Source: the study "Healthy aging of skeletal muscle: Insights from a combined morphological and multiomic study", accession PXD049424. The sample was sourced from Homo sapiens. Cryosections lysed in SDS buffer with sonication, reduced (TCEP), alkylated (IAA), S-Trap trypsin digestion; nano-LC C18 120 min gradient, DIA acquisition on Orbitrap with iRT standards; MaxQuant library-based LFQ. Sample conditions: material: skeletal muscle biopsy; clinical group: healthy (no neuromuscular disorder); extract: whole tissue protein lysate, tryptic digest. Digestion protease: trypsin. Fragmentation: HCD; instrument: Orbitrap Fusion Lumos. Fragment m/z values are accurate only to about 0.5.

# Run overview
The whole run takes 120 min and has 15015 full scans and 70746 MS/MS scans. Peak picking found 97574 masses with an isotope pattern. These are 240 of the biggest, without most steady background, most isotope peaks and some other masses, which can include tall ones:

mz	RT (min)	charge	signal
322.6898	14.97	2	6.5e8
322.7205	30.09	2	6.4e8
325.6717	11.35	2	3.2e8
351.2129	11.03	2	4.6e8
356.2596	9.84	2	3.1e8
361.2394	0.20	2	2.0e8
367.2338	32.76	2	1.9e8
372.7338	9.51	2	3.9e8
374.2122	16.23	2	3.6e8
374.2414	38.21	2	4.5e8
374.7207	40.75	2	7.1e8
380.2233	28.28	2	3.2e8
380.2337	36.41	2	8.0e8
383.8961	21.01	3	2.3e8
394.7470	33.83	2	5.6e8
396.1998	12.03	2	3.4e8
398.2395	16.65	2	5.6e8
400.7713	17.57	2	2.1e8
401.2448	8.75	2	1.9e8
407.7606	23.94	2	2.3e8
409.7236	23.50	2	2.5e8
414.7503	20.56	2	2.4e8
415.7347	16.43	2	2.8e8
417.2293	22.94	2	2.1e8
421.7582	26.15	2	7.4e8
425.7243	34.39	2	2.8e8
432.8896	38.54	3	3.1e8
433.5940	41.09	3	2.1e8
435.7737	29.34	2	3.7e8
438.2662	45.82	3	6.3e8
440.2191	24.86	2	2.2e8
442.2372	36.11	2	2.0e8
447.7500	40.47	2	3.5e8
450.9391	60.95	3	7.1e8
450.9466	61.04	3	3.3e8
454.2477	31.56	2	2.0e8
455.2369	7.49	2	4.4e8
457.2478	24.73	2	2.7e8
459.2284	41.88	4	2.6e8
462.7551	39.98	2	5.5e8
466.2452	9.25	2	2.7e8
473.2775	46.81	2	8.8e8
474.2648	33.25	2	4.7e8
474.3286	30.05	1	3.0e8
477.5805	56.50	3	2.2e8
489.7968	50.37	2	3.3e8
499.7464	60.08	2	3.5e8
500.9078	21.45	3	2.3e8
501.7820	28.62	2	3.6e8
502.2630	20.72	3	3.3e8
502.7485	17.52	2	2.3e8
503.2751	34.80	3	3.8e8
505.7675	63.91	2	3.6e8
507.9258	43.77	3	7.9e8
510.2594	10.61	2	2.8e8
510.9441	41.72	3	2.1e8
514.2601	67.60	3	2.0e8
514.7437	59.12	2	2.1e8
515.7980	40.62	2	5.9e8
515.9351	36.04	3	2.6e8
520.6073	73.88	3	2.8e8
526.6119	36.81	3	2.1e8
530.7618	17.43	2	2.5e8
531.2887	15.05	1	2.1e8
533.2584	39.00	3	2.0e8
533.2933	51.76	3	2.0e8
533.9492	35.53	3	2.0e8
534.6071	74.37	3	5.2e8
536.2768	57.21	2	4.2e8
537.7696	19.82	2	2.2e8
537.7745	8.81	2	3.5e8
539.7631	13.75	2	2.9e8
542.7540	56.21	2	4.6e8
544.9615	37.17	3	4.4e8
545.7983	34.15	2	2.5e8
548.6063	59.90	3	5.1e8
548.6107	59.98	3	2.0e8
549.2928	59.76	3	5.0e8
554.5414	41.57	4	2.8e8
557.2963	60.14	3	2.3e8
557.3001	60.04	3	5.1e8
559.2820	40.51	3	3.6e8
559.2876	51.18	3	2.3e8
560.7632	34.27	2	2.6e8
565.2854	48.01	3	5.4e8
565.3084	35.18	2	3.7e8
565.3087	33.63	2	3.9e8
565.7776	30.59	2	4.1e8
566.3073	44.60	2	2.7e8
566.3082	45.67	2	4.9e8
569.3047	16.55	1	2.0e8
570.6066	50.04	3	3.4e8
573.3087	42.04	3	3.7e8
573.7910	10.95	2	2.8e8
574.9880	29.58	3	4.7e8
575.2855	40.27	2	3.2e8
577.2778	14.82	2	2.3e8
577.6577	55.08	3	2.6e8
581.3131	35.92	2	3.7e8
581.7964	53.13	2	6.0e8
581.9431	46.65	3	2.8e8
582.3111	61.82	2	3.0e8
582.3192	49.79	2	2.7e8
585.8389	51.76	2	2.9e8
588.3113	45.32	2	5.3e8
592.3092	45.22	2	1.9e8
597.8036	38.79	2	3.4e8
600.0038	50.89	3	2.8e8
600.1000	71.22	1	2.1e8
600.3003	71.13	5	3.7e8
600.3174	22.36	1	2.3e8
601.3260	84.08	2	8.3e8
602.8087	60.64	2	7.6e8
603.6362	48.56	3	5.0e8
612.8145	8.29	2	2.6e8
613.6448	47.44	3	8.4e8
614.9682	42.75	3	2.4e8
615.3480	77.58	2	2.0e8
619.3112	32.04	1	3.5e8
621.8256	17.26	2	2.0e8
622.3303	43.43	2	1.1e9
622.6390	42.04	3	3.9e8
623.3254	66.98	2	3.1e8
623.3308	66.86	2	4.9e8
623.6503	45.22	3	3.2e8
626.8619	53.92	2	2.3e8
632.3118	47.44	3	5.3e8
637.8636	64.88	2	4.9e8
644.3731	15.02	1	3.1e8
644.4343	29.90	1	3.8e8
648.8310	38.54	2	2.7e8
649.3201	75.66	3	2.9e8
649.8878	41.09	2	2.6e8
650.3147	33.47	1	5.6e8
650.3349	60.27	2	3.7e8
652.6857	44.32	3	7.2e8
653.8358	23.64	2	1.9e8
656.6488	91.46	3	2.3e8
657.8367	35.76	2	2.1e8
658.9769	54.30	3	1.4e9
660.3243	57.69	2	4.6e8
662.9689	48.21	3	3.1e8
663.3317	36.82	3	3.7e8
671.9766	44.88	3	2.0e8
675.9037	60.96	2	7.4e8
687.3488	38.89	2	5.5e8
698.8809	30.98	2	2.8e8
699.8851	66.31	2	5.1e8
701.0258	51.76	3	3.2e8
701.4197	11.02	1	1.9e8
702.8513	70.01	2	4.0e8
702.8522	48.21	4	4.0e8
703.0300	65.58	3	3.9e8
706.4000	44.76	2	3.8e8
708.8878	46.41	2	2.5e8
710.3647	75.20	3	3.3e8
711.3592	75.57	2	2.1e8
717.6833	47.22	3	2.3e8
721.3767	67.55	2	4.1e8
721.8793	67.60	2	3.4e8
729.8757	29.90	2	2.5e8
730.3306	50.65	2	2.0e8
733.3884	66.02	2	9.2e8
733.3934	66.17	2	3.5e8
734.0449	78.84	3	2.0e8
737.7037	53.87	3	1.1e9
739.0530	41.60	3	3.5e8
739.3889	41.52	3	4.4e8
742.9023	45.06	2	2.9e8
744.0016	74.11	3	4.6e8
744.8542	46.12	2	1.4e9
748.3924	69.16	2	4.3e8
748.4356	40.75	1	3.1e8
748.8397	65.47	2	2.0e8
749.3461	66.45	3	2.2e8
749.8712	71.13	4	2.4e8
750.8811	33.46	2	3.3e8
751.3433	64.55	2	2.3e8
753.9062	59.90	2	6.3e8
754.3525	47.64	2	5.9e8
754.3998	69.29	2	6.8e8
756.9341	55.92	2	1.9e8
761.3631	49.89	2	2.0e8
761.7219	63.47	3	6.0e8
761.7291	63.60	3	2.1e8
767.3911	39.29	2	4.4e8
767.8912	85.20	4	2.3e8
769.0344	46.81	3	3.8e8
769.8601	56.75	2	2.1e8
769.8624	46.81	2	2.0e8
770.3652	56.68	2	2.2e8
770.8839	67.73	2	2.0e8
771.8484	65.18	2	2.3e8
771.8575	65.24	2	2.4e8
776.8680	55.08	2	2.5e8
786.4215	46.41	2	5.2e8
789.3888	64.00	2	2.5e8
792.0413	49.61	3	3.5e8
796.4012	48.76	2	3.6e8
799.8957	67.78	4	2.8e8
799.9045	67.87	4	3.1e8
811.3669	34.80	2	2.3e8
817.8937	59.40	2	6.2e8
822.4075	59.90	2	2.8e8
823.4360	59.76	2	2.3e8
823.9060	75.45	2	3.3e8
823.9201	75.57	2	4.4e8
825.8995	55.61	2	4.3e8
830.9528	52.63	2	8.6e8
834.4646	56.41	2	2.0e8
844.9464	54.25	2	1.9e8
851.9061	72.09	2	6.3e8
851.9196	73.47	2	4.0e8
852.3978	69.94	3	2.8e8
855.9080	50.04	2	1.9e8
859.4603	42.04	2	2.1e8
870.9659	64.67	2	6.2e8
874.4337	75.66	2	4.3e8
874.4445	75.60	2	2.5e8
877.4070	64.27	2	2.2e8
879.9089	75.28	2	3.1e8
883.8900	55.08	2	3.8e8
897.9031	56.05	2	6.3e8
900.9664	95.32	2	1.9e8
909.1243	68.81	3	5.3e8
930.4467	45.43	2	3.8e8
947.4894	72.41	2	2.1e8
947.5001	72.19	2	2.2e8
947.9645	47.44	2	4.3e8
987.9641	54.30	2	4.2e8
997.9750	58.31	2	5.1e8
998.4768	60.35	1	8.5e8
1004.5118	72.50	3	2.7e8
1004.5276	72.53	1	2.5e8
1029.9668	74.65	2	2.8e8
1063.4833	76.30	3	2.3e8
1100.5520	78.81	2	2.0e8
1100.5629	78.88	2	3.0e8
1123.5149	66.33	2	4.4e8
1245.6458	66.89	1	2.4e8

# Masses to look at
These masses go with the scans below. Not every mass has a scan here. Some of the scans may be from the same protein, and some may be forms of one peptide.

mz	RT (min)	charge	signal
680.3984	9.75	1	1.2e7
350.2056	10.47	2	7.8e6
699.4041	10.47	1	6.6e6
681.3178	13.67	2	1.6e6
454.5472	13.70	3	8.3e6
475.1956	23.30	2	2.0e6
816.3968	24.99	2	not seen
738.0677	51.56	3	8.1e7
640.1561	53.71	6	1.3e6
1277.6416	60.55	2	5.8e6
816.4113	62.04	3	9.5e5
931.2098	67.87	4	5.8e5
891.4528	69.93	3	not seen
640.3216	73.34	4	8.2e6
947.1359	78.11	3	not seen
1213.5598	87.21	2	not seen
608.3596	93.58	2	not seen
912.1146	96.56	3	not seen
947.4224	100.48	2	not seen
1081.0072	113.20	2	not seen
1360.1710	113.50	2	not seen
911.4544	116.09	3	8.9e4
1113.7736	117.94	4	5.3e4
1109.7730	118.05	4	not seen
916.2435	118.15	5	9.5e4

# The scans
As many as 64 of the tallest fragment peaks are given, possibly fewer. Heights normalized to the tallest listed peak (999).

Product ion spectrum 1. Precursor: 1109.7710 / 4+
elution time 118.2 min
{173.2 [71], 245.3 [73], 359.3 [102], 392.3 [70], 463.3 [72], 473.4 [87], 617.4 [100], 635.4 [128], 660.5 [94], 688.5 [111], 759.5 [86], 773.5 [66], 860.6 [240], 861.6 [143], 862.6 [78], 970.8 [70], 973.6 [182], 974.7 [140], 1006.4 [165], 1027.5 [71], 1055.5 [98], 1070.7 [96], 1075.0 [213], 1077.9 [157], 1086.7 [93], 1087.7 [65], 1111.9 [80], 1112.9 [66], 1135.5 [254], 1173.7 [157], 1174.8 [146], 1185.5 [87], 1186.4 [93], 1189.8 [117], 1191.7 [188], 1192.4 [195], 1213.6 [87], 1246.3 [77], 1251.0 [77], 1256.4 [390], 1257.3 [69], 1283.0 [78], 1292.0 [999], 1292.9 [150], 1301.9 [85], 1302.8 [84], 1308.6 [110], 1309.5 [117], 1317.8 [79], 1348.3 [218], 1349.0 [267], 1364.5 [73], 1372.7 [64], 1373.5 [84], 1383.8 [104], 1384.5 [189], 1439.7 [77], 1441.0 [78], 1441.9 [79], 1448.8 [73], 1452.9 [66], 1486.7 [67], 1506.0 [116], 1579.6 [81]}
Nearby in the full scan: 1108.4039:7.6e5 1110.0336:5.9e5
Peak identities: 688.5 is y5, 759.5 is y6, 860.6 is y7, 973.6 is y8, 1086.7 is y9, 1173.7 is y10, 1301.9 is y11, 1111.9 is y19^2, 1185.5 is y20^2, 1251.0 is y21^2, 1486.7 is y25^2, 1283.0 is b22^2, 1448.8 is b13-NH3, 359.3 is a4, 473.4 is a5, 773.5 is a7, 1308.6 is y22^2 or a12, 861.6 is y7 isotope, 974.7 is y8 isotope, 1087.7 is y9 isotope, 1174.8 is y10 isotope, 1302.8 is y11 isotope
Putative IDs: {"AAPFNNWM[Oxidation]EGAMEDLQDMFIVHSIEEIQSLITAHEQFK": "tentative, 45%", "AAPFNNWMEGAM[Oxidation]EDLQDMFIVHSIEEIQSLITAHEQFK": "doubtful, 35%", "AAPFNNWMEGAMEDLQDM[Oxidation]FIVHSIEEIQSLITAHEQFK": "doubtful, 10%"}

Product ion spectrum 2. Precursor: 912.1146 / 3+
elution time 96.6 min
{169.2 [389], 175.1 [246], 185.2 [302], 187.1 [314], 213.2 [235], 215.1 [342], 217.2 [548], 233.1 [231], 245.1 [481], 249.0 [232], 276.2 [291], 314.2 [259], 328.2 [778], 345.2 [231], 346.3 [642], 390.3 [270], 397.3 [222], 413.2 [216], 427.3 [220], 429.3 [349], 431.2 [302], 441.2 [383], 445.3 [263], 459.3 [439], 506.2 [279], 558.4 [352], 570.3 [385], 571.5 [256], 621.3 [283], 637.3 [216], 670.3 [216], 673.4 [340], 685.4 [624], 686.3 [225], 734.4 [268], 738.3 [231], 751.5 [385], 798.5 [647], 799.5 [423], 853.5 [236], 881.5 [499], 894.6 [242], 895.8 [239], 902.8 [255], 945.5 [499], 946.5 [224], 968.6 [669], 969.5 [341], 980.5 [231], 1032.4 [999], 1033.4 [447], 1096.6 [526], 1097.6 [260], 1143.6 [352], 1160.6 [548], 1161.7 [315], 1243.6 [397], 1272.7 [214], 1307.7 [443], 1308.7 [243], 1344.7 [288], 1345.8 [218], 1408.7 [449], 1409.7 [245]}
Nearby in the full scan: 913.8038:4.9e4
Peak identities: 175.1 is y1, 276.2 is y2, 570.3 is y4, 685.4 is y5, 798.5 is y6, 945.5 is y7, 1032.4 is y8, 1160.6 is y9, 1307.7 is y10, 1408.7 is y11, 245.1 is b2, 346.3 is b3, 459.3 is b4, 558.4 is b5, 673.4 is b6, 895.8 is b17^2, 217.2 is a2, 686.3 is y5 isotope, 799.5 is y6 isotope, 946.5 is y7 isotope, 1033.4 is y8 isotope, 1161.7 is y9 isotope, 1308.7 is y10 isotope, 1409.7 is y11 isotope
Putative IDs: {"IMTLVDPNGQGTVTFQSFIDFM[Oxidation]TR": "confident, 99%"}

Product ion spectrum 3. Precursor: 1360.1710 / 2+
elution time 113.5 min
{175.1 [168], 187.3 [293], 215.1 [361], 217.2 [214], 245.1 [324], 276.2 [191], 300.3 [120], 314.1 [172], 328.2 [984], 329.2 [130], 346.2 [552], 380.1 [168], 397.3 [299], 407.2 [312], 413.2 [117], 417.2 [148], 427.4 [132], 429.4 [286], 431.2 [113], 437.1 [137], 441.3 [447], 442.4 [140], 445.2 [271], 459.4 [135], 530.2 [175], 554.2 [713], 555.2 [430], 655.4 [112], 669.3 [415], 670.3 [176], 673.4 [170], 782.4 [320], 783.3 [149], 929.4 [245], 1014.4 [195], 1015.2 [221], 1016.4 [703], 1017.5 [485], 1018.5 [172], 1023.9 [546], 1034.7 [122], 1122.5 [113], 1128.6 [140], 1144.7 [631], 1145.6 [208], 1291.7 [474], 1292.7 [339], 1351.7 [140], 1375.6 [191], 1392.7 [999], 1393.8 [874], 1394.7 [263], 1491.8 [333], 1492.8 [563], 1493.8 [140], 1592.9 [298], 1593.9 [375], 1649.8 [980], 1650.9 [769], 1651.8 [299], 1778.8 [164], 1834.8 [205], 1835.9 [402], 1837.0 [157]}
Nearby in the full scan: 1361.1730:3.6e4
Peak identities: 175.1 is y1, 276.2 is y2, 407.2 is y3, 554.2 is y4, 669.3 is y5, 782.4 is y6, 929.4 is y7, 1016.4 is y8, 1144.7 is y9, 1291.7 is y10, 1392.7 is y11, 1491.8 is y12, 1592.9 is y13, 1649.8 is y14, 1834.8 is y16, 1023.9 is y18^2, 245.1 is b2, 346.2 is b3, 459.4 is b4, 673.4 is b6, 1375.6 is y11-NH3, 328.2 is b3-H2O, 441.3 is b4-H2O, 655.4 is b6-H2O, 217.2 is a2, 431.2 is a4, 442.4 is b4-H2O isotope, 670.3 is y5 isotope, 783.3 is y6 isotope, 1017.5 is y8 isotope, 1145.6 is y9 isotope, 1292.7 is y10 isotope, 1393.8 is y11 isotope, 1650.9 is y14 isotope
Putative IDs: {"IMTLVDPNGQGTVTFQSFIDFMTR isolated at M+1": "leaning, 65%", "IMTLVDPN[Deamidated]GQGTVTFQSFIDFMTR": "doubtful, 20%"}

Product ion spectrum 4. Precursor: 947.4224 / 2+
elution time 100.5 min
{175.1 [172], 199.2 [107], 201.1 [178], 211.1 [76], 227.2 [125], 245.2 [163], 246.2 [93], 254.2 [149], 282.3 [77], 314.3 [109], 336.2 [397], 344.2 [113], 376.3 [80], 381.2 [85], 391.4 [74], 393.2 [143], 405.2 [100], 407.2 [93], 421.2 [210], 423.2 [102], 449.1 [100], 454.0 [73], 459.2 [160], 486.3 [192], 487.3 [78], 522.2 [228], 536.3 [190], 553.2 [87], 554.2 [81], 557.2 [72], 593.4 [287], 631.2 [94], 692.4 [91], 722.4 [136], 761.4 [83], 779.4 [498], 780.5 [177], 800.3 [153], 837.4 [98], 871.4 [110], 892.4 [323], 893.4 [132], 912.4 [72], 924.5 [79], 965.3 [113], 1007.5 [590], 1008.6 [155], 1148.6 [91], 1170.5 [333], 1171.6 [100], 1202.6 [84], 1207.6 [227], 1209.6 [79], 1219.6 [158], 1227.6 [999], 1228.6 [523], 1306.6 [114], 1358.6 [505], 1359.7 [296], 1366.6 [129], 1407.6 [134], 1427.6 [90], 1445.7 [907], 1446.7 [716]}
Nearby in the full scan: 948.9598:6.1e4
Peak identities: 175.1 is y1, 393.2 is y3, 522.2 is y4, 593.4 is y5, 722.4 is y6, 779.4 is y7, 892.4 is y8, 1007.5 is y9, 1170.5 is y10, 1227.6 is y11, 1358.6 is y12, 1445.7 is y13, 336.2 is b3, 449.1 is b4, 536.3 is b5, 761.4 is y7-H2O, 1209.6 is y11-H2O, 1427.6 is y13-H2O, 421.2 is a4, 780.5 is y7 isotope, 893.4 is y8 isotope, 1008.6 is y9 isotope, 1171.6 is y10 isotope, 1228.6 is y11 isotope, 1359.7 is y12 isotope, 1446.7 is y13 isotope
Putative IDs: {"AC[Trioxidation]LISMGYDLGEAEFAR": "fairly confident, 85%"}

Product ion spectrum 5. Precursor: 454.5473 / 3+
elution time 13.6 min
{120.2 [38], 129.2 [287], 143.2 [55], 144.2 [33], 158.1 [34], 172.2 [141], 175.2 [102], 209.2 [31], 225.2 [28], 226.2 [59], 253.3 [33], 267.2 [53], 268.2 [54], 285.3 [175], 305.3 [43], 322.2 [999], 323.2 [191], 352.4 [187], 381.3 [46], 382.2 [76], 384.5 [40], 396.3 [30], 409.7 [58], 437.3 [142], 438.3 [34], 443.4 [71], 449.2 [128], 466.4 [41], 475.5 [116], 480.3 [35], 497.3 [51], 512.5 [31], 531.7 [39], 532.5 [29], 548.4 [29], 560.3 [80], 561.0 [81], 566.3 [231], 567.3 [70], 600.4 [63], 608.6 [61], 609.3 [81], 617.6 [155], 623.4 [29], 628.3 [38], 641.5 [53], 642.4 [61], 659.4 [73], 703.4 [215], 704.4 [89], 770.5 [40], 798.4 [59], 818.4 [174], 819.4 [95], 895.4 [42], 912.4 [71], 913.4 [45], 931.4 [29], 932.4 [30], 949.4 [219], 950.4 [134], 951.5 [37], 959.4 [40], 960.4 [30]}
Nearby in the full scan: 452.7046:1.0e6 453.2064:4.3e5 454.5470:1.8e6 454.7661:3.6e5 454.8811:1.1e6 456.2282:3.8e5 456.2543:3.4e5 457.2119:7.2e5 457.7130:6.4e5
Peak identities: 175.2 is y1, 322.2 is y2, 437.3 is y3, 566.3 is y4, 703.4 is y5, 352.4 is y5^2, 818.4 is y6, 409.7 is y6^2, 949.4 is y7, 475.5 is y7^2, 560.3 is y9^2, 617.6 is y10^2, 659.4 is b6, 158.1 is y1-NH3, 548.4 is y4-H2O, 931.4 is y7-H2O, 225.2 is b2-H2O, 226.2 is b2-NH3, 396.3 is b4-NH3, 120.2 is imm(F), 438.3 is y3 isotope, 567.3 is y4 isotope, 704.4 is y5 isotope, 819.4 is y6 isotope, 950.4 is y7 isotope
Putative IDs: {"KNGLMDHEDFR": "confident, 99%"}

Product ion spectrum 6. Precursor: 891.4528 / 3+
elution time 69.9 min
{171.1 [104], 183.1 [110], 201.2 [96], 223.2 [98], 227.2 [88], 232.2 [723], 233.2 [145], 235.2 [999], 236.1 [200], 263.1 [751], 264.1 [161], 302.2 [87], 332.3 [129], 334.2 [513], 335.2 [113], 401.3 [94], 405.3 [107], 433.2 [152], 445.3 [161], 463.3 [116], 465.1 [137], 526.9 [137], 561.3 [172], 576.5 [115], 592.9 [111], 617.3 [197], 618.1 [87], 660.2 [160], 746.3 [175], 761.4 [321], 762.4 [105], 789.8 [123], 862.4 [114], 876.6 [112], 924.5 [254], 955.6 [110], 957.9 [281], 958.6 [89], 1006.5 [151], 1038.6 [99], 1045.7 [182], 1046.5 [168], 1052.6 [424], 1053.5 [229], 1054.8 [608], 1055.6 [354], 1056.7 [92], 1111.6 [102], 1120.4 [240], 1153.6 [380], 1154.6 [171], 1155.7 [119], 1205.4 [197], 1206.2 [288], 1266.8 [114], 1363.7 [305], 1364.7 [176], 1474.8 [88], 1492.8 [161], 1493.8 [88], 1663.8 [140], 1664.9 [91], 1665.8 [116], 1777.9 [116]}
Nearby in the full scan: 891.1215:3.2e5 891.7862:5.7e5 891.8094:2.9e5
Peak identities: 232.2 is y2, 561.3 is y5, 660.2 is y6, 761.4 is y7, 924.5 is y8, 1052.6 is y10, 526.9 is y10^2, 1153.6 is y11, 1266.8 is y12, 1363.7 is y13, 1492.8 is y14, 1777.9 is y17, 957.9 is y18^2, 1006.5 is y19^2, 1054.8 is y20^2, 1120.4 is y21^2, 263.1 is b2, 334.2 is b3, 433.2 is b4, 1474.8 is y14-H2O, 1111.6 is y21-H2O^2, 235.2 is a2, 405.3 is a4, 762.4 is y7 isotope, 1053.5 is y10 isotope, 1154.6 is y11 isotope, 1364.7 is y13 isotope, 1493.8 is y14 isotope
Putative IDs: {"YVAVMPPHIGDQ[Deamidated]PLTGAYTVTLDGR": "fairly confident, 85%"}

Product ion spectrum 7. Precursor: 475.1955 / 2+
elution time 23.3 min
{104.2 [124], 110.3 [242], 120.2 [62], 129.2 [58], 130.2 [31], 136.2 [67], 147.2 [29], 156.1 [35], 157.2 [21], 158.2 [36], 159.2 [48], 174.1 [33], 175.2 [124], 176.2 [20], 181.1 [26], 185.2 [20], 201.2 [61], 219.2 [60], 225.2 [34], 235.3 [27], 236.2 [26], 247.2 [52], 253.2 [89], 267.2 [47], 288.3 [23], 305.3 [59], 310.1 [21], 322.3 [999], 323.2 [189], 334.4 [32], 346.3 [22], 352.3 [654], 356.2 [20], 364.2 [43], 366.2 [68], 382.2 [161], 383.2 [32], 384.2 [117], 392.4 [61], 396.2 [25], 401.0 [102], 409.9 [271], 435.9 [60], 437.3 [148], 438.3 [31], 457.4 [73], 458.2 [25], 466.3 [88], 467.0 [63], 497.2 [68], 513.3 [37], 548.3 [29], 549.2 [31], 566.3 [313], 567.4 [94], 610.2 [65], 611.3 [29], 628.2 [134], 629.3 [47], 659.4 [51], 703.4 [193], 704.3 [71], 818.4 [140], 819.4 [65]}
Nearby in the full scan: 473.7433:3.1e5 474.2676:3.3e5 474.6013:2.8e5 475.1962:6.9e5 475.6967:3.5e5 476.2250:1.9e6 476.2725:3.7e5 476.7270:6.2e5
Against scan 5, this peptide measures about 412.24 Da lighter. The peaks in common include that scan's y1, y2, y3, y4, y5, y5^2, y6 and y6^2. Moved by the same mass: that scan's b6 to 247.2 (b2 here).
Peak identities: 175.2 is y1, 322.3 is y2, 437.3 is y3, 566.3 is y4, 703.4 is y5, 352.3 is y5^2, 818.4 is y6, 409.9 is y6^2, 247.2 is b2, 384.2 is b3, 513.3 is b4, 628.2 is b5, 158.2 is y1-NH3, 305.3 is y2-NH3, 548.3 is y4-H2O, 366.2 is b3-H2O, 610.2 is b5-H2O, 219.2 is a2, 356.2 is a3, 466.3 is prec-H2O^2, 110.3 is imm(H), 120.2 is imm(F), 438.3 is y3 isotope, 567.4 is y4 isotope, 611.3 is b5-H2O isotope, 629.3 is b5 isotope, 704.3 is y5 isotope, 819.4 is y6 isotope
Putative IDs: {"MDHEDFR": "confident, 99%"}

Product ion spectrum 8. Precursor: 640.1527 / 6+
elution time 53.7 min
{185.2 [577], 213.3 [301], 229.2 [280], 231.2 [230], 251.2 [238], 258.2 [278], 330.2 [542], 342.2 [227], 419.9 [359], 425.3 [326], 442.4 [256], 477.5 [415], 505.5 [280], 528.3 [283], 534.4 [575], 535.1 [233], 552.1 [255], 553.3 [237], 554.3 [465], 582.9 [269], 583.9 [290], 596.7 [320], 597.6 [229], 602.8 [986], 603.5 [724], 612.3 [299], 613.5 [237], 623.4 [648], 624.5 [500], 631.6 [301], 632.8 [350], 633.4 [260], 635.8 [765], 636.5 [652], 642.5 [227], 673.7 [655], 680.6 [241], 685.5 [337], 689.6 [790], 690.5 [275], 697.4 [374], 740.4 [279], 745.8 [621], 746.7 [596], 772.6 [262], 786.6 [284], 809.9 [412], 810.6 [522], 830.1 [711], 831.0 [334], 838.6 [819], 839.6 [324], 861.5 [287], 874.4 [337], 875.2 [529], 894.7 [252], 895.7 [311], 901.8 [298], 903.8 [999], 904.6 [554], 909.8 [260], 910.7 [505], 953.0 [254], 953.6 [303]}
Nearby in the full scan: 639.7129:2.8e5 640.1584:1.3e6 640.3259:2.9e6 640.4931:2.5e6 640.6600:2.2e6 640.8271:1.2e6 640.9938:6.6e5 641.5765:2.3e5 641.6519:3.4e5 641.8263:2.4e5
Peak identities: 425.3 is y3, 554.3 is y4, 685.5 is y5, 786.6 is y6, 582.9 is y9^2, 772.6 is y12^2, 953.0 is y15^2, 342.2 is b3, 632.8 is b11^2, 689.6 is b12^2, 874.4 is b15^2, 909.8 is b16^2, 229.2 is b2 or b4^2
Putative IDs: {"NNIDKLEGDHQLIQEALVFDNKHTNYTMEHIR": "confident, 99%"}

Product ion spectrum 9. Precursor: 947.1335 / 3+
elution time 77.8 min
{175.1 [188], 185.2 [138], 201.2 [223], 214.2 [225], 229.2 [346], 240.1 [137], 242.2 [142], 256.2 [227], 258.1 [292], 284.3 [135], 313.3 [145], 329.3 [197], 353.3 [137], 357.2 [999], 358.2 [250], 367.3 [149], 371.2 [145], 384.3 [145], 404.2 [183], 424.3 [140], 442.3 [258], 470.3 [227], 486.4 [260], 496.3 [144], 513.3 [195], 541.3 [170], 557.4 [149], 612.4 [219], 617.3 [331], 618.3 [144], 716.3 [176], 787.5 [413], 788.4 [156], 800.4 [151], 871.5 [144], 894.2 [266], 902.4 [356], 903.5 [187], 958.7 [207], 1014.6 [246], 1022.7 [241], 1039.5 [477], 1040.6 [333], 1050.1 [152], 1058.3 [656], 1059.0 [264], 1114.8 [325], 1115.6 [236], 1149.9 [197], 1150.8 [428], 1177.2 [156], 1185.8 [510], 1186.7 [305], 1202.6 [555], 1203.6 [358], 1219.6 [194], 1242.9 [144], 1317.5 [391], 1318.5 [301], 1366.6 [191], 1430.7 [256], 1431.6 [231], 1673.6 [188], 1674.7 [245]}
Peak identities: 175.1 is y1, 404.2 is y3, 617.3 is y5, 716.3 is y6, 787.5 is y7, 902.4 is y8, 1039.5 is y9, 1202.6 is y10, 1317.5 is y11, 1430.7 is y12, 1673.6 is y14, 894.2 is y15^2, 958.7 is y16^2, 1022.7 is y17^2, 1058.3 is y18^2, 1114.8 is y19^2, 1149.9 is y20^2, 1185.8 is y21^2, 871.5 is y23^3, 229.2 is b2, 357.2 is b3, 470.3 is b4, 541.3 is b5, 612.4 is b6, 201.2 is a2, 329.3 is a3, 442.3 is a4, 513.3 is a5, 358.2 is b3 isotope, 618.3 is y5 isotope, 788.4 is y7 isotope, 903.5 is y8 isotope, 1040.6 is y9 isotope, 1203.6 is y10 isotope, 1318.5 is y11 isotope, 1431.6 is y12 isotope
Putative IDs: {"VEQIAAIAQELNELDYHDAVNVNDR": "confident, 99%"}

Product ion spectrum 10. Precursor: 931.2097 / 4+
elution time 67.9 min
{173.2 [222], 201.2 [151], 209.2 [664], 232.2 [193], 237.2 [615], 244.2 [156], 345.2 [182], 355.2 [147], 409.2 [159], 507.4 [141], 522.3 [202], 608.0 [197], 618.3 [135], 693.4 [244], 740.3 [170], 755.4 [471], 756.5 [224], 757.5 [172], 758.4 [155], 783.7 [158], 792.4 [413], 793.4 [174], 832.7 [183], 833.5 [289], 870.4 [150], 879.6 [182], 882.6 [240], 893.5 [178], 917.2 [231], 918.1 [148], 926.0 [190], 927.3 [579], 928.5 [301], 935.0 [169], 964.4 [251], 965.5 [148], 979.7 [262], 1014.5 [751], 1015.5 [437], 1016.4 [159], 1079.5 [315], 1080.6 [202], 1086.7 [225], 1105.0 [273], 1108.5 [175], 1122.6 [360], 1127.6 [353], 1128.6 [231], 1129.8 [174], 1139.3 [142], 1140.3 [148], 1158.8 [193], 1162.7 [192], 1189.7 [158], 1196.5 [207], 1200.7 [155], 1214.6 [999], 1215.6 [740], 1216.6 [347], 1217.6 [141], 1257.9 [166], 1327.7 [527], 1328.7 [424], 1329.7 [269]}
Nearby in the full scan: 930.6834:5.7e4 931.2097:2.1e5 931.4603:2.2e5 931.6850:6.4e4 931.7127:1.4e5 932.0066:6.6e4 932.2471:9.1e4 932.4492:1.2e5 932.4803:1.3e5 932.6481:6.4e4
Peak identities: 232.2 is y2, 345.2 is y3, 173.2 is y3^2, 618.3 is y5, 755.4 is y6, 870.4 is y7, 927.3 is y8, 1014.5 is y9, 1127.6 is y10, 1214.6 is y11, 608.0 is y11^2, 1327.7 is y12, 879.6 is y16^2, 979.7 is y18^2, 1086.7 is y20^2, 1122.6 is y21^2, 1257.9 is y24^2, 237.2 is b2, 409.2 is b4, 522.3 is b5, 693.4 is b7, 792.4 is b8, 893.5 is b9, 964.4 is b10, 1079.5 is b11, 882.6 is b18^2, 926.0 is b19^2, 917.2 is b19-H2O^2, 209.2 is a2, 1105.0 is b22^2 or y32^3, 756.5 is y6 isotope, 793.4 is b8 isotope, 928.5 is y8 isotope, 965.5 is b10 isotope, 1015.5 is y9 isotope, 1080.6 is b11 isotope, 1128.6 is y10 isotope, 1215.6 is y11 isotope, 1328.7 is y12 isotope
Putative IDs: {"HVGDLGNVTADKDGVADVSIEDSVISLSGDHC[Carbamidomethyl]IIGR isolated at M+1": "leaning, 80%"}

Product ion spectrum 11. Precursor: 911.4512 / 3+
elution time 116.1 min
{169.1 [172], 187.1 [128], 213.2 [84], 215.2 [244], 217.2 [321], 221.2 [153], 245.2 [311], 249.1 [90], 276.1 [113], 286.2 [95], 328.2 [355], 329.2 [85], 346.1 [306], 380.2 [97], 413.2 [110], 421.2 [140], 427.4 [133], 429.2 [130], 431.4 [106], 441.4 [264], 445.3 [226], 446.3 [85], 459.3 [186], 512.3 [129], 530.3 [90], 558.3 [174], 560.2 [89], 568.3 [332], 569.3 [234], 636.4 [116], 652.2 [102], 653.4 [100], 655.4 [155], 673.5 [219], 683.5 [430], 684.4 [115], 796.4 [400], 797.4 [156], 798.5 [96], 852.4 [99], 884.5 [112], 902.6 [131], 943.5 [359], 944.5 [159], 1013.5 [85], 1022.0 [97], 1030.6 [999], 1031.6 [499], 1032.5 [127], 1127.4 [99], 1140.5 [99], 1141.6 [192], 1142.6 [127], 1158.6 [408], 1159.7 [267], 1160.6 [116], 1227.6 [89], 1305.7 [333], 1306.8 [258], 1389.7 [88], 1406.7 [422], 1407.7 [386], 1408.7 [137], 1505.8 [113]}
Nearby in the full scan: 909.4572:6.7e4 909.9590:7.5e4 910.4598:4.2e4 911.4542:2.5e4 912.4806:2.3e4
Relative to scan 2, the neutral mass is about 1.99 Da lighter. The peaks in common include that scan's b2, b3, b4, b5 and b6.
Peak identities: 421.2 is y3, 568.3 is y4, 683.5 is y5, 796.4 is y6, 943.5 is y7, 1030.6 is y8, 1158.6 is y9, 1305.7 is y10, 653.4 is y10^2, 1406.7 is y11, 1505.8 is y12, 245.2 is b2, 346.1 is b3, 459.3 is b4, 558.3 is b5, 673.5 is b6, 884.5 is b8, 1227.6 is b12, 852.4 is b16^2, 1013.5 is y8-NH3, 1140.5 is y9-H2O, 1141.6 is y9-NH3, 1389.7 is y11-NH3, 328.2 is b3-H2O, 441.4 is b4-H2O, 217.2 is a2, 431.4 is a4, 530.3 is a5, 684.4 is y5 isotope, 797.4 is y6 isotope, 944.5 is y7 isotope, 1031.6 is y8 isotope, 1142.6 is y9-NH3 isotope, 1159.7 is y9 isotope, 1306.8 is y10 isotope, 1407.7 is y11 isotope
Putative IDs: {"IMTLVDPNGQGTVTFQSFIDFMTR[Methyl]": "leaning, 75%"}

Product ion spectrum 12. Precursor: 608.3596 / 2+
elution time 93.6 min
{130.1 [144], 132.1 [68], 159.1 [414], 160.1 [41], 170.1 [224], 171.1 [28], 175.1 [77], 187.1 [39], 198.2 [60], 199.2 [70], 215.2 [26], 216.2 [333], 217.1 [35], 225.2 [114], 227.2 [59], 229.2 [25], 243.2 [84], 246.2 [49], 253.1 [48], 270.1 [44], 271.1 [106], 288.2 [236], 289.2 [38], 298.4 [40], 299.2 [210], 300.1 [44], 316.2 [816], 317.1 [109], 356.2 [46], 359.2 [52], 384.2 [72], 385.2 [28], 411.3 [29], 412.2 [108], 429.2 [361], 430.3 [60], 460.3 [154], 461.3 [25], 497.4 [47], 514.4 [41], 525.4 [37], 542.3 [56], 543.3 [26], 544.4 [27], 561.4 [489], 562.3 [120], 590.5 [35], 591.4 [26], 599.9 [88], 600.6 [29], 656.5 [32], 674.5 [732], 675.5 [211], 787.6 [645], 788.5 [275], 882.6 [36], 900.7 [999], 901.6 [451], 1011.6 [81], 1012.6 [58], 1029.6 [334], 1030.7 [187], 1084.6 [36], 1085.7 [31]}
Peak identities: 175.1 is y1, 246.2 is y2, 359.2 is y3, 460.3 is y4, 561.4 is y5, 674.5 is y6, 787.6 is y7, 900.7 is y8, 1029.6 is y9, 316.2 is b2, 429.2 is b3, 542.3 is b4, 229.2 is y2-NH3, 544.4 is y5-NH3, 656.5 is y6-H2O, 882.6 is y8-H2O, 1011.6 is y9-H2O, 411.3 is b3-H2O, 412.2 is b3-NH3, 288.2 is a2, 514.4 is a4, 430.3 is b3 isotope, 461.3 is y4 isotope, 562.3 is y5 isotope, 675.5 is y6 isotope, 788.5 is y7 isotope, 901.6 is y8 isotope, 1030.7 is y9 isotope
Putative IDs: {"WELLLTTIAR": "confident, 99%"}

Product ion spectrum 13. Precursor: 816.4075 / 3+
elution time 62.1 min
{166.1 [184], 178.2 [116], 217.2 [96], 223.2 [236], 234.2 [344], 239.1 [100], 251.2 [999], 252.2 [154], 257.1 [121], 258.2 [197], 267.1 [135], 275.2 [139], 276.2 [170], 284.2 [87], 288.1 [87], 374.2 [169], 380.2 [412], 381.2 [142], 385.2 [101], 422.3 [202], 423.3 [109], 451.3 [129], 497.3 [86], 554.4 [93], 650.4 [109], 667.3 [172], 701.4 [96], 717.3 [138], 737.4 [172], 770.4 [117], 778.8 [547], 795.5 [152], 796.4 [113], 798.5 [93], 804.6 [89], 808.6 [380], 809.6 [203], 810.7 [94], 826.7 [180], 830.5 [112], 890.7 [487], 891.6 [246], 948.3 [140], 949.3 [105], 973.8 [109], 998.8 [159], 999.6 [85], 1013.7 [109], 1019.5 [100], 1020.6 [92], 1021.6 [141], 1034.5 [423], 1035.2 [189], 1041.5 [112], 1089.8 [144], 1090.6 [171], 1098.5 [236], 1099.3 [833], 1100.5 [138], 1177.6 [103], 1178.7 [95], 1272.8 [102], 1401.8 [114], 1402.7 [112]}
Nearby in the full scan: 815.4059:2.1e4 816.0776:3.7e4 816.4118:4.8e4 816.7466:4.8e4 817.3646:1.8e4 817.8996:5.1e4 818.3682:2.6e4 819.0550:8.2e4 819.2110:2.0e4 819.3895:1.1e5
Peak identities: nothing assigned
Putative IDs: unidentified

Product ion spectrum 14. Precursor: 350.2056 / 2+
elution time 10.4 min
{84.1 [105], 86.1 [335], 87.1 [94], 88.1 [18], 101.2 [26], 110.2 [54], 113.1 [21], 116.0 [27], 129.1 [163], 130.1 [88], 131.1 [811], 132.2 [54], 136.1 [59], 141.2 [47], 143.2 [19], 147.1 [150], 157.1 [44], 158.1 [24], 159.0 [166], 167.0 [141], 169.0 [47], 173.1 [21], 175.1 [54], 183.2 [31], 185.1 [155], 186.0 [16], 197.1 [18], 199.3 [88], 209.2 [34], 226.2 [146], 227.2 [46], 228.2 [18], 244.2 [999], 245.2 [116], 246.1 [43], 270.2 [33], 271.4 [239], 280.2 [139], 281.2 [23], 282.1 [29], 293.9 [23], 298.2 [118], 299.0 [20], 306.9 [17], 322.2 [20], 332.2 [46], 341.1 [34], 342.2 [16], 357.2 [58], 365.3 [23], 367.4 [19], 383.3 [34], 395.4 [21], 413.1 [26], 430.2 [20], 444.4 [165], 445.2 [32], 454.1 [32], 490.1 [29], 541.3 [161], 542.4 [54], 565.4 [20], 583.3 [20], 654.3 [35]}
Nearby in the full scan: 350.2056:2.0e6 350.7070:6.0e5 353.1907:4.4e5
Peak identities: 147.1 is y1, 244.2 is y2, 357.2 is y3, 444.4 is y4, 541.3 is y5, 271.4 is y5^2, 159.0 is b2, 129.1 is y1-H2O, 226.2 is y2-H2O, 131.1 is a2, 86.1 is imm(L/I), 542.4 is y5 isotope
Putative IDs: {"SAPSIPK": "fairly confident, 95%"}

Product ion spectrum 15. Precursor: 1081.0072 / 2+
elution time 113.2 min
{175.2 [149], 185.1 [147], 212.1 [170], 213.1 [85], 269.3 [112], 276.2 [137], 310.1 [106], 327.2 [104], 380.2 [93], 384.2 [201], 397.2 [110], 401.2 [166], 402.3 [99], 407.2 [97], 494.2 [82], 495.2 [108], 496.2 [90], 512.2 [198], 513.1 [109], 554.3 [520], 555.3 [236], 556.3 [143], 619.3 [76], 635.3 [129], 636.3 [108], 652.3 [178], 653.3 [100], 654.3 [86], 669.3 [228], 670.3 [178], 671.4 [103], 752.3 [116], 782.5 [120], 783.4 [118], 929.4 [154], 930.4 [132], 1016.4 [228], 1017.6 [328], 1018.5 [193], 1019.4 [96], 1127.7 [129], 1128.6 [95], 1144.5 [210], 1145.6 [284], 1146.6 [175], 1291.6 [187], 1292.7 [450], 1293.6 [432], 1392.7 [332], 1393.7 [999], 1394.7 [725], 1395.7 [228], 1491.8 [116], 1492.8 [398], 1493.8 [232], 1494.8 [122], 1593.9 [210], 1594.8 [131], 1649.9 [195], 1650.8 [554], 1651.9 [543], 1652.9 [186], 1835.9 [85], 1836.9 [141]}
Peak identities: 175.2 is y1, 276.2 is y2, 407.2 is y3, 554.3 is y4, 669.3 is y5, 782.5 is y6, 929.4 is y7, 1016.4 is y8, 1144.5 is y9, 1291.6 is y10, 1392.7 is y11, 1491.8 is y12, 1649.9 is y14, 327.2 is b3, 384.2 is b4, 512.2 is b5, 670.3 is b7, 1017.6 is b10, 1145.6 is b11, 1492.8 is b14, 310.1 is b3-NH3, 494.2 is b5-H2O, 495.2 is b5-NH3, 752.3 is b8-NH3, 185.1 is a2, 652.3 is b7-H2O or y5-NH3, 555.3 is y4 isotope, 671.4 is b7 isotope, 1018.5 is b10 isotope, 1146.6 is b11 isotope, 1493.8 is b14 isotope
Putative IDs: {"DPNGQGTVTFQSFIDFMTR": "confident, 99%"}

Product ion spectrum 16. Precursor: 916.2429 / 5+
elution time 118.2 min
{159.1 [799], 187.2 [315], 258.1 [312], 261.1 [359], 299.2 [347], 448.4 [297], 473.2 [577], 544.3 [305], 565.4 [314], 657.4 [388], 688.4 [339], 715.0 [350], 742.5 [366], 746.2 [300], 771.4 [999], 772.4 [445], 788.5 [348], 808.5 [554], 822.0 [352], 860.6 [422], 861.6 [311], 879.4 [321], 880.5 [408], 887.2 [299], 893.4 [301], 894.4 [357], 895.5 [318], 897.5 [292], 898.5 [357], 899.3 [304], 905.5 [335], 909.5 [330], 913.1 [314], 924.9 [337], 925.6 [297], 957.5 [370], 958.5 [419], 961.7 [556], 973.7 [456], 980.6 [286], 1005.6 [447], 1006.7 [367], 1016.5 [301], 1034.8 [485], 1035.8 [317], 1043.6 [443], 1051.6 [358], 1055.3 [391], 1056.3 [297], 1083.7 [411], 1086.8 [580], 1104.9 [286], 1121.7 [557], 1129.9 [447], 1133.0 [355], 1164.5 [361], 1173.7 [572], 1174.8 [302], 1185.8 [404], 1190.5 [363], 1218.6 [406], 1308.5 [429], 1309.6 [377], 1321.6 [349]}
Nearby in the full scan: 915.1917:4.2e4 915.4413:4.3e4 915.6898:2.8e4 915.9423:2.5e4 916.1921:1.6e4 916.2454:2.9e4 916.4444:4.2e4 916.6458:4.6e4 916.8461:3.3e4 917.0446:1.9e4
Peak identities: 688.4 is y5, 860.6 is y7, 973.7 is y8, 1086.8 is y9, 1173.7 is y10, 1308.5 is y22^2, 657.4 is b6, 771.4 is b7, 957.5 is b8, 1104.9 is b19^2, 1055.3 is y18^2 or b27^3, 159.1 is imm(W), 772.4 is b7 isotope, 1174.8 is y10 isotope
Putative IDs: {"RAAPFNNWMEGAMEDLQDMFIVHSIEEIQSLITAHEQFK isolated at M+1": "leaning, 75%", "RAAPFNN[Deamidated]WMEGAMEDLQDMFIVHSIEEIQSLITAHEQFK": "doubtful, 10%"}

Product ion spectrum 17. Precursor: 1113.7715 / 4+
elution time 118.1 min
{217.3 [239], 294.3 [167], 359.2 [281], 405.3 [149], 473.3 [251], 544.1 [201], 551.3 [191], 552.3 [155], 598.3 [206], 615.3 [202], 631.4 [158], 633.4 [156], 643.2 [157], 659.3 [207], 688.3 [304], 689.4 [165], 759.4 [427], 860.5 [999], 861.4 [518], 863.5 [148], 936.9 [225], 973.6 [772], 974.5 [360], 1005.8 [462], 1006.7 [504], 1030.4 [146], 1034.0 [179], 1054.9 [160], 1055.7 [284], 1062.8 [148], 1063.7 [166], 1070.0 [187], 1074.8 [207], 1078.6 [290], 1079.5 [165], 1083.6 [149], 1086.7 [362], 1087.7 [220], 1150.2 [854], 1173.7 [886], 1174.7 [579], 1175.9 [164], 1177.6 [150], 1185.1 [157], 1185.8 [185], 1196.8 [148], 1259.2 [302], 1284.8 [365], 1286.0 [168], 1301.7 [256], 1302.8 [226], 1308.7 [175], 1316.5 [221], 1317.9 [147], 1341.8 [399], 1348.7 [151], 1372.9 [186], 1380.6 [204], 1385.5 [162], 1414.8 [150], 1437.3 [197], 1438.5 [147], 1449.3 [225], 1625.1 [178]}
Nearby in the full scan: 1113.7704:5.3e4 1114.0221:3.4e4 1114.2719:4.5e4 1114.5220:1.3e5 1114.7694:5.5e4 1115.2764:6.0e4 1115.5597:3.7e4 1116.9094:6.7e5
Peak identities: 294.3 is y2, 551.3 is y4, 688.3 is y5, 759.4 is y6, 860.5 is y7, 973.6 is y8, 1086.7 is y9, 544.1 is y9^2, 1173.7 is y10, 1301.7 is y11, 1414.8 is y12, 1005.8 is y17^2, 1185.1 is y20^2, 1316.5 is y22^2, 1380.6 is y23^2, 1083.6 is y27^3, 615.3 is b6, 405.3 is y3-NH3, 598.3 is b6-NH3, 473.3 is a5, 689.4 is y5 isotope, 861.4 is y7 isotope, 974.5 is y8 isotope, 1087.7 is y9 isotope, 1174.7 is y10 isotope, 1302.8 is y11 isotope
Putative IDs: {"AAPFNNWM[Oxidation]EGAMEDLQDM[Oxidation]FIVHSIEEIQSLITAHEQFK": "tentative, 45%", "AAPFNNWMEGAM[Oxidation]EDLQDM[Oxidation]FIVHSIEEIQSLITAHEQFK": "doubtful, 35%", "AAPFNNWM[Oxidation]EGAM[Oxidation]EDLQDMFIVHSIEEIQSLITAHEQFK": "doubtful, 15%"}

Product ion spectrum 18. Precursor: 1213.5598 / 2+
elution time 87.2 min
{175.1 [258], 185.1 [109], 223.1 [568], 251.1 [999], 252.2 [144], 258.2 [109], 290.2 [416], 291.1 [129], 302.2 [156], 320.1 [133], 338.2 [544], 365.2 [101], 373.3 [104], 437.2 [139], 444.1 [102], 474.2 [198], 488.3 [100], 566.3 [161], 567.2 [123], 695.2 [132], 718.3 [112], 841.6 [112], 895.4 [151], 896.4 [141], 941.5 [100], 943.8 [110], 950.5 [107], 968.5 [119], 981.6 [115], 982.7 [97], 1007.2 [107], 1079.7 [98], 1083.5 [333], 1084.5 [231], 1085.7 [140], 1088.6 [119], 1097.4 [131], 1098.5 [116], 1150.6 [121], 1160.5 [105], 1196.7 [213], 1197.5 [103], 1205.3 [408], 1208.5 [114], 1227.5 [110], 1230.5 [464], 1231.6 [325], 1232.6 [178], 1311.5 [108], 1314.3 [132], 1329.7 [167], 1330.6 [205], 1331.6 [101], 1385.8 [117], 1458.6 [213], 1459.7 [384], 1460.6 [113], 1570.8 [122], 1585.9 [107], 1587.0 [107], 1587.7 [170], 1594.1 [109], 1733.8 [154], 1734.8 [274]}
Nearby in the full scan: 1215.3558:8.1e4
Peak identities: 175.1 is y1, 290.2 is y2, 437.2 is y3, 566.3 is y4, 695.2 is y5, 895.4 is y7, 1083.5 is y9, 1230.5 is y10, 1329.7 is y11, 1458.6 is y12, 1733.8 is y14, 1088.6 is y18^2, 251.1 is b2, 338.2 is b3, 968.5 is b8, 1097.4 is b9, 1196.7 is b10, 320.1 is b3-H2O, 950.5 is b8-H2O, 223.1 is a2, 1084.5 is y9 isotope, 1098.5 is b9 isotope, 1231.6 is y10 isotope
Putative IDs: {"HLSPEEFQEVFGMSIEEFDR": "fairly confident, 90%"}

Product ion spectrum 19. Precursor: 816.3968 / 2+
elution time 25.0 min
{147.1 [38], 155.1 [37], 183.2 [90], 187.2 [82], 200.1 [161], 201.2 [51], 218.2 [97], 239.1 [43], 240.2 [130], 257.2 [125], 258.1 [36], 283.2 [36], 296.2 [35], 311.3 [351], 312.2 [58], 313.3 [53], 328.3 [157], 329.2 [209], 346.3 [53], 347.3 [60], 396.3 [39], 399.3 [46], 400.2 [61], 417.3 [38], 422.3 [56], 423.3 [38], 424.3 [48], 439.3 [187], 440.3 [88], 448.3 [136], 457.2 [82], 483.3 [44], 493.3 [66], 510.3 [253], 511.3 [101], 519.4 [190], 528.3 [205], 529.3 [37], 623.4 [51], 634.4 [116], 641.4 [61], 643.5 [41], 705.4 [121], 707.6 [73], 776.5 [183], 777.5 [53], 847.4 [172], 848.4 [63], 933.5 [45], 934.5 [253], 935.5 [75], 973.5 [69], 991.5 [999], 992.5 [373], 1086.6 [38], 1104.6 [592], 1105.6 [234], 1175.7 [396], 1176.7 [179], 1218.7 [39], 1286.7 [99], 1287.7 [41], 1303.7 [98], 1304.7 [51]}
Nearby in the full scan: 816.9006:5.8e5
Peak identities: 147.1 is y1, 218.2 is y2, 347.3 is y3, 448.3 is y4, 519.4 is y5, 634.4 is y6, 705.4 is y7, 776.5 is y8, 847.4 is y9, 424.3 is y9^2, 934.5 is y10, 991.5 is y11, 1104.6 is y12, 1175.7 is y13, 1303.7 is y14, 329.2 is b3, 457.2 is b4, 528.3 is b5, 641.4 is b6, 200.1 is y2-H2O, 973.5 is y11-H2O, 1086.6 is y12-H2O, 1286.7 is y14-NH3, 183.2 is b2-H2O, 311.3 is b3-H2O, 439.3 is b4-H2O, 510.3 is b5-H2O, 623.4 is b6-H2O, 529.3 is b5 isotope, 777.5 is y8 isotope, 848.4 is y9 isotope, 935.5 is y10 isotope, 992.5 is y11 isotope, 1105.6 is y12 isotope, 1176.7 is y13 isotope, 1287.7 is y14-NH3 isotope, 1304.7 is y14 isotope
Putative IDs: {"EAQQALGSAAADATEAK": "confident, 99%"}

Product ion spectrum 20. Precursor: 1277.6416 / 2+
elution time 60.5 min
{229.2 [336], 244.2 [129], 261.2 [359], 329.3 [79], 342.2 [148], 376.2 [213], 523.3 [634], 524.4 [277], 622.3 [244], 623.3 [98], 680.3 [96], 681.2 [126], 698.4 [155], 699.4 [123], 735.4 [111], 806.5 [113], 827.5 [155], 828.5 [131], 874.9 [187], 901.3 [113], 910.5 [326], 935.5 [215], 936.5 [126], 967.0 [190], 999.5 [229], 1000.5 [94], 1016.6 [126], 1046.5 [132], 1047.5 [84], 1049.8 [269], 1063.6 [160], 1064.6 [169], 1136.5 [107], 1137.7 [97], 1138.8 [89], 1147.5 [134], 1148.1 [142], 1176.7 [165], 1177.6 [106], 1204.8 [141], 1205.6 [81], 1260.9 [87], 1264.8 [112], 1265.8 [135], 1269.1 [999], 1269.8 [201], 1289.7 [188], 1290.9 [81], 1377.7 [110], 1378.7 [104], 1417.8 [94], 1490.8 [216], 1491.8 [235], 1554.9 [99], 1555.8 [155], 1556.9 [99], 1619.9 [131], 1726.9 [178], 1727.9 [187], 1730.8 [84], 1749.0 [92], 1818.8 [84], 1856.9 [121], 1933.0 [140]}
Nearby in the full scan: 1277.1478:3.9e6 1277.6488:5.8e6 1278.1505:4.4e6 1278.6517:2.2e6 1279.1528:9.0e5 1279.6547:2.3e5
Peak identities: 261.2 is y2, 376.2 is y3, 523.3 is y4, 622.3 is y5, 735.4 is y6, 806.5 is y7, 935.5 is y8, 1064.6 is y9, 1177.6 is y10, 1555.8 is y13, 1727.9 is y15, 1856.9 is y16, 1049.8 is y18^2, 229.2 is b2, 342.2 is b3, 698.4 is b6, 827.5 is b7, 999.5 is b9, 1136.5 is b10, 1377.7 is b12, 1490.8 is b13, 1619.9 is b14, 1749.0 is b15, 874.9 is b15^2, 910.5 is b16^2, 1933.0 is b17, 967.0 is b17^2, 1016.6 is b18^2, 1204.8 is b21^2, 244.2 is y2-NH3, 1046.5 is y9-H2O, 1730.8 is b15-H2O, 1269.1 is prec-H2O^2, 524.4 is y4 isotope, 623.3 is y5 isotope, 936.5 is y8 isotope, 1000.5 is b9 isotope, 1378.7 is b12 isotope, 1491.8 is b13 isotope, 1556.9 is y13 isotope
Putative IDs: {"NNIDKLEGDHQLIQ[Deamidated]EALVFDNK": "tentative, 45%", "NNIDKLEGDHQ[Deamidated]LIQEALVFDNK": "tentative, 40%"}

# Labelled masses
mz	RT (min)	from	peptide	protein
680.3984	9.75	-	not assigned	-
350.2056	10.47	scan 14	SAPSIPK	MDH1 (or a close relative)
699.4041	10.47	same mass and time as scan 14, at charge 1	SAPSIPK	MDH1 (or a close relative)
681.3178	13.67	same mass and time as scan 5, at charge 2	KNGLMDHEDFR	ACTN2
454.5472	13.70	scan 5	KNGLMDHEDFR	ACTN2
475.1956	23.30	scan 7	MDHEDFR	ACTN2
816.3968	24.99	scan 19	EAQQALGSAAADATEAK	LAMC1
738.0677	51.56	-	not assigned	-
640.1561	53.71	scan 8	NNIDKLEGDHQLIQEALVFDNKHTNYTMEHIR	ACTN2
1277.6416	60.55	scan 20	NNIDKLEGDHQLIQ[Deamidated]EALVFDNK (site uncertain)	ACTN2
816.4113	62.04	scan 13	not assigned	-
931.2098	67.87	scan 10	HVGDLGNVTADKDGVADVSIEDSVISLSGDHC[Carbamidomethyl]IIGR isolated at M+1 (uncertain)	SOD1, if the peptide is right
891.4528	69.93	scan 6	YVAVMPPHIGDQ[Deamidated]PLTGAYTVTLDGR	BLVRB
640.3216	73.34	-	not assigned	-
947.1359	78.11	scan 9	VEQIAAIAQELNELDYHDAVNVNDR	ACTN2
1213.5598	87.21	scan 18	HLSPEEFQEVFGMSIEEFDR	ABLIM2
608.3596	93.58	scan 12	WELLLTTIAR	ACTN2
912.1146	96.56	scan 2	IMTLVDPNGQGTVTFQSFIDFM[Oxidation]TR	ACTN2
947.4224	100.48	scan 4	AC[Trioxidation]LISMGYDLGEAEFAR	ACTN2
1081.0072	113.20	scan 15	DPNGQGTVTFQSFIDFMTR	ACTN2
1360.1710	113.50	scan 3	IMTLVDPNGQGTVTFQSFIDFMTR isolated at M+1 (modification uncertain)	ACTN2
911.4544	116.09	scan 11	IMTLVDPNGQGTVTFQSFIDFMTR[Methyl] (uncertain)	ACTN2, if the peptide is right
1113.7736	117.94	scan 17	AAPFNNWM[Oxidation]EGAMEDLQDM[Oxidation]FIVHSIEEIQSLITAHEQFK (site uncertain)	ACTN2
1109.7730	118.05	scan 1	AAPFNNWM[Oxidation]EGAMEDLQDMFIVHSIEEIQSLITAHEQFK (site uncertain)	ACTN2
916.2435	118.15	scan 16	RAAPFNNWMEGAMEDLQDMFIVHSIEEIQSLITAHEQFK isolated at M+1 (modification uncertain)	ACTN2

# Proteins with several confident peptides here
- Scans 1, 2, 3, 4, 5, 7, 8, 9, 12, 15, 16, 17 and 20: 11 peptides of Alpha-actinin-2 (ACTN2, P35609). These scans cover residues 458-482, 524-562, 690-721, 724-733 and 769-820 of its 894 residues. Scan 11 may belong here too.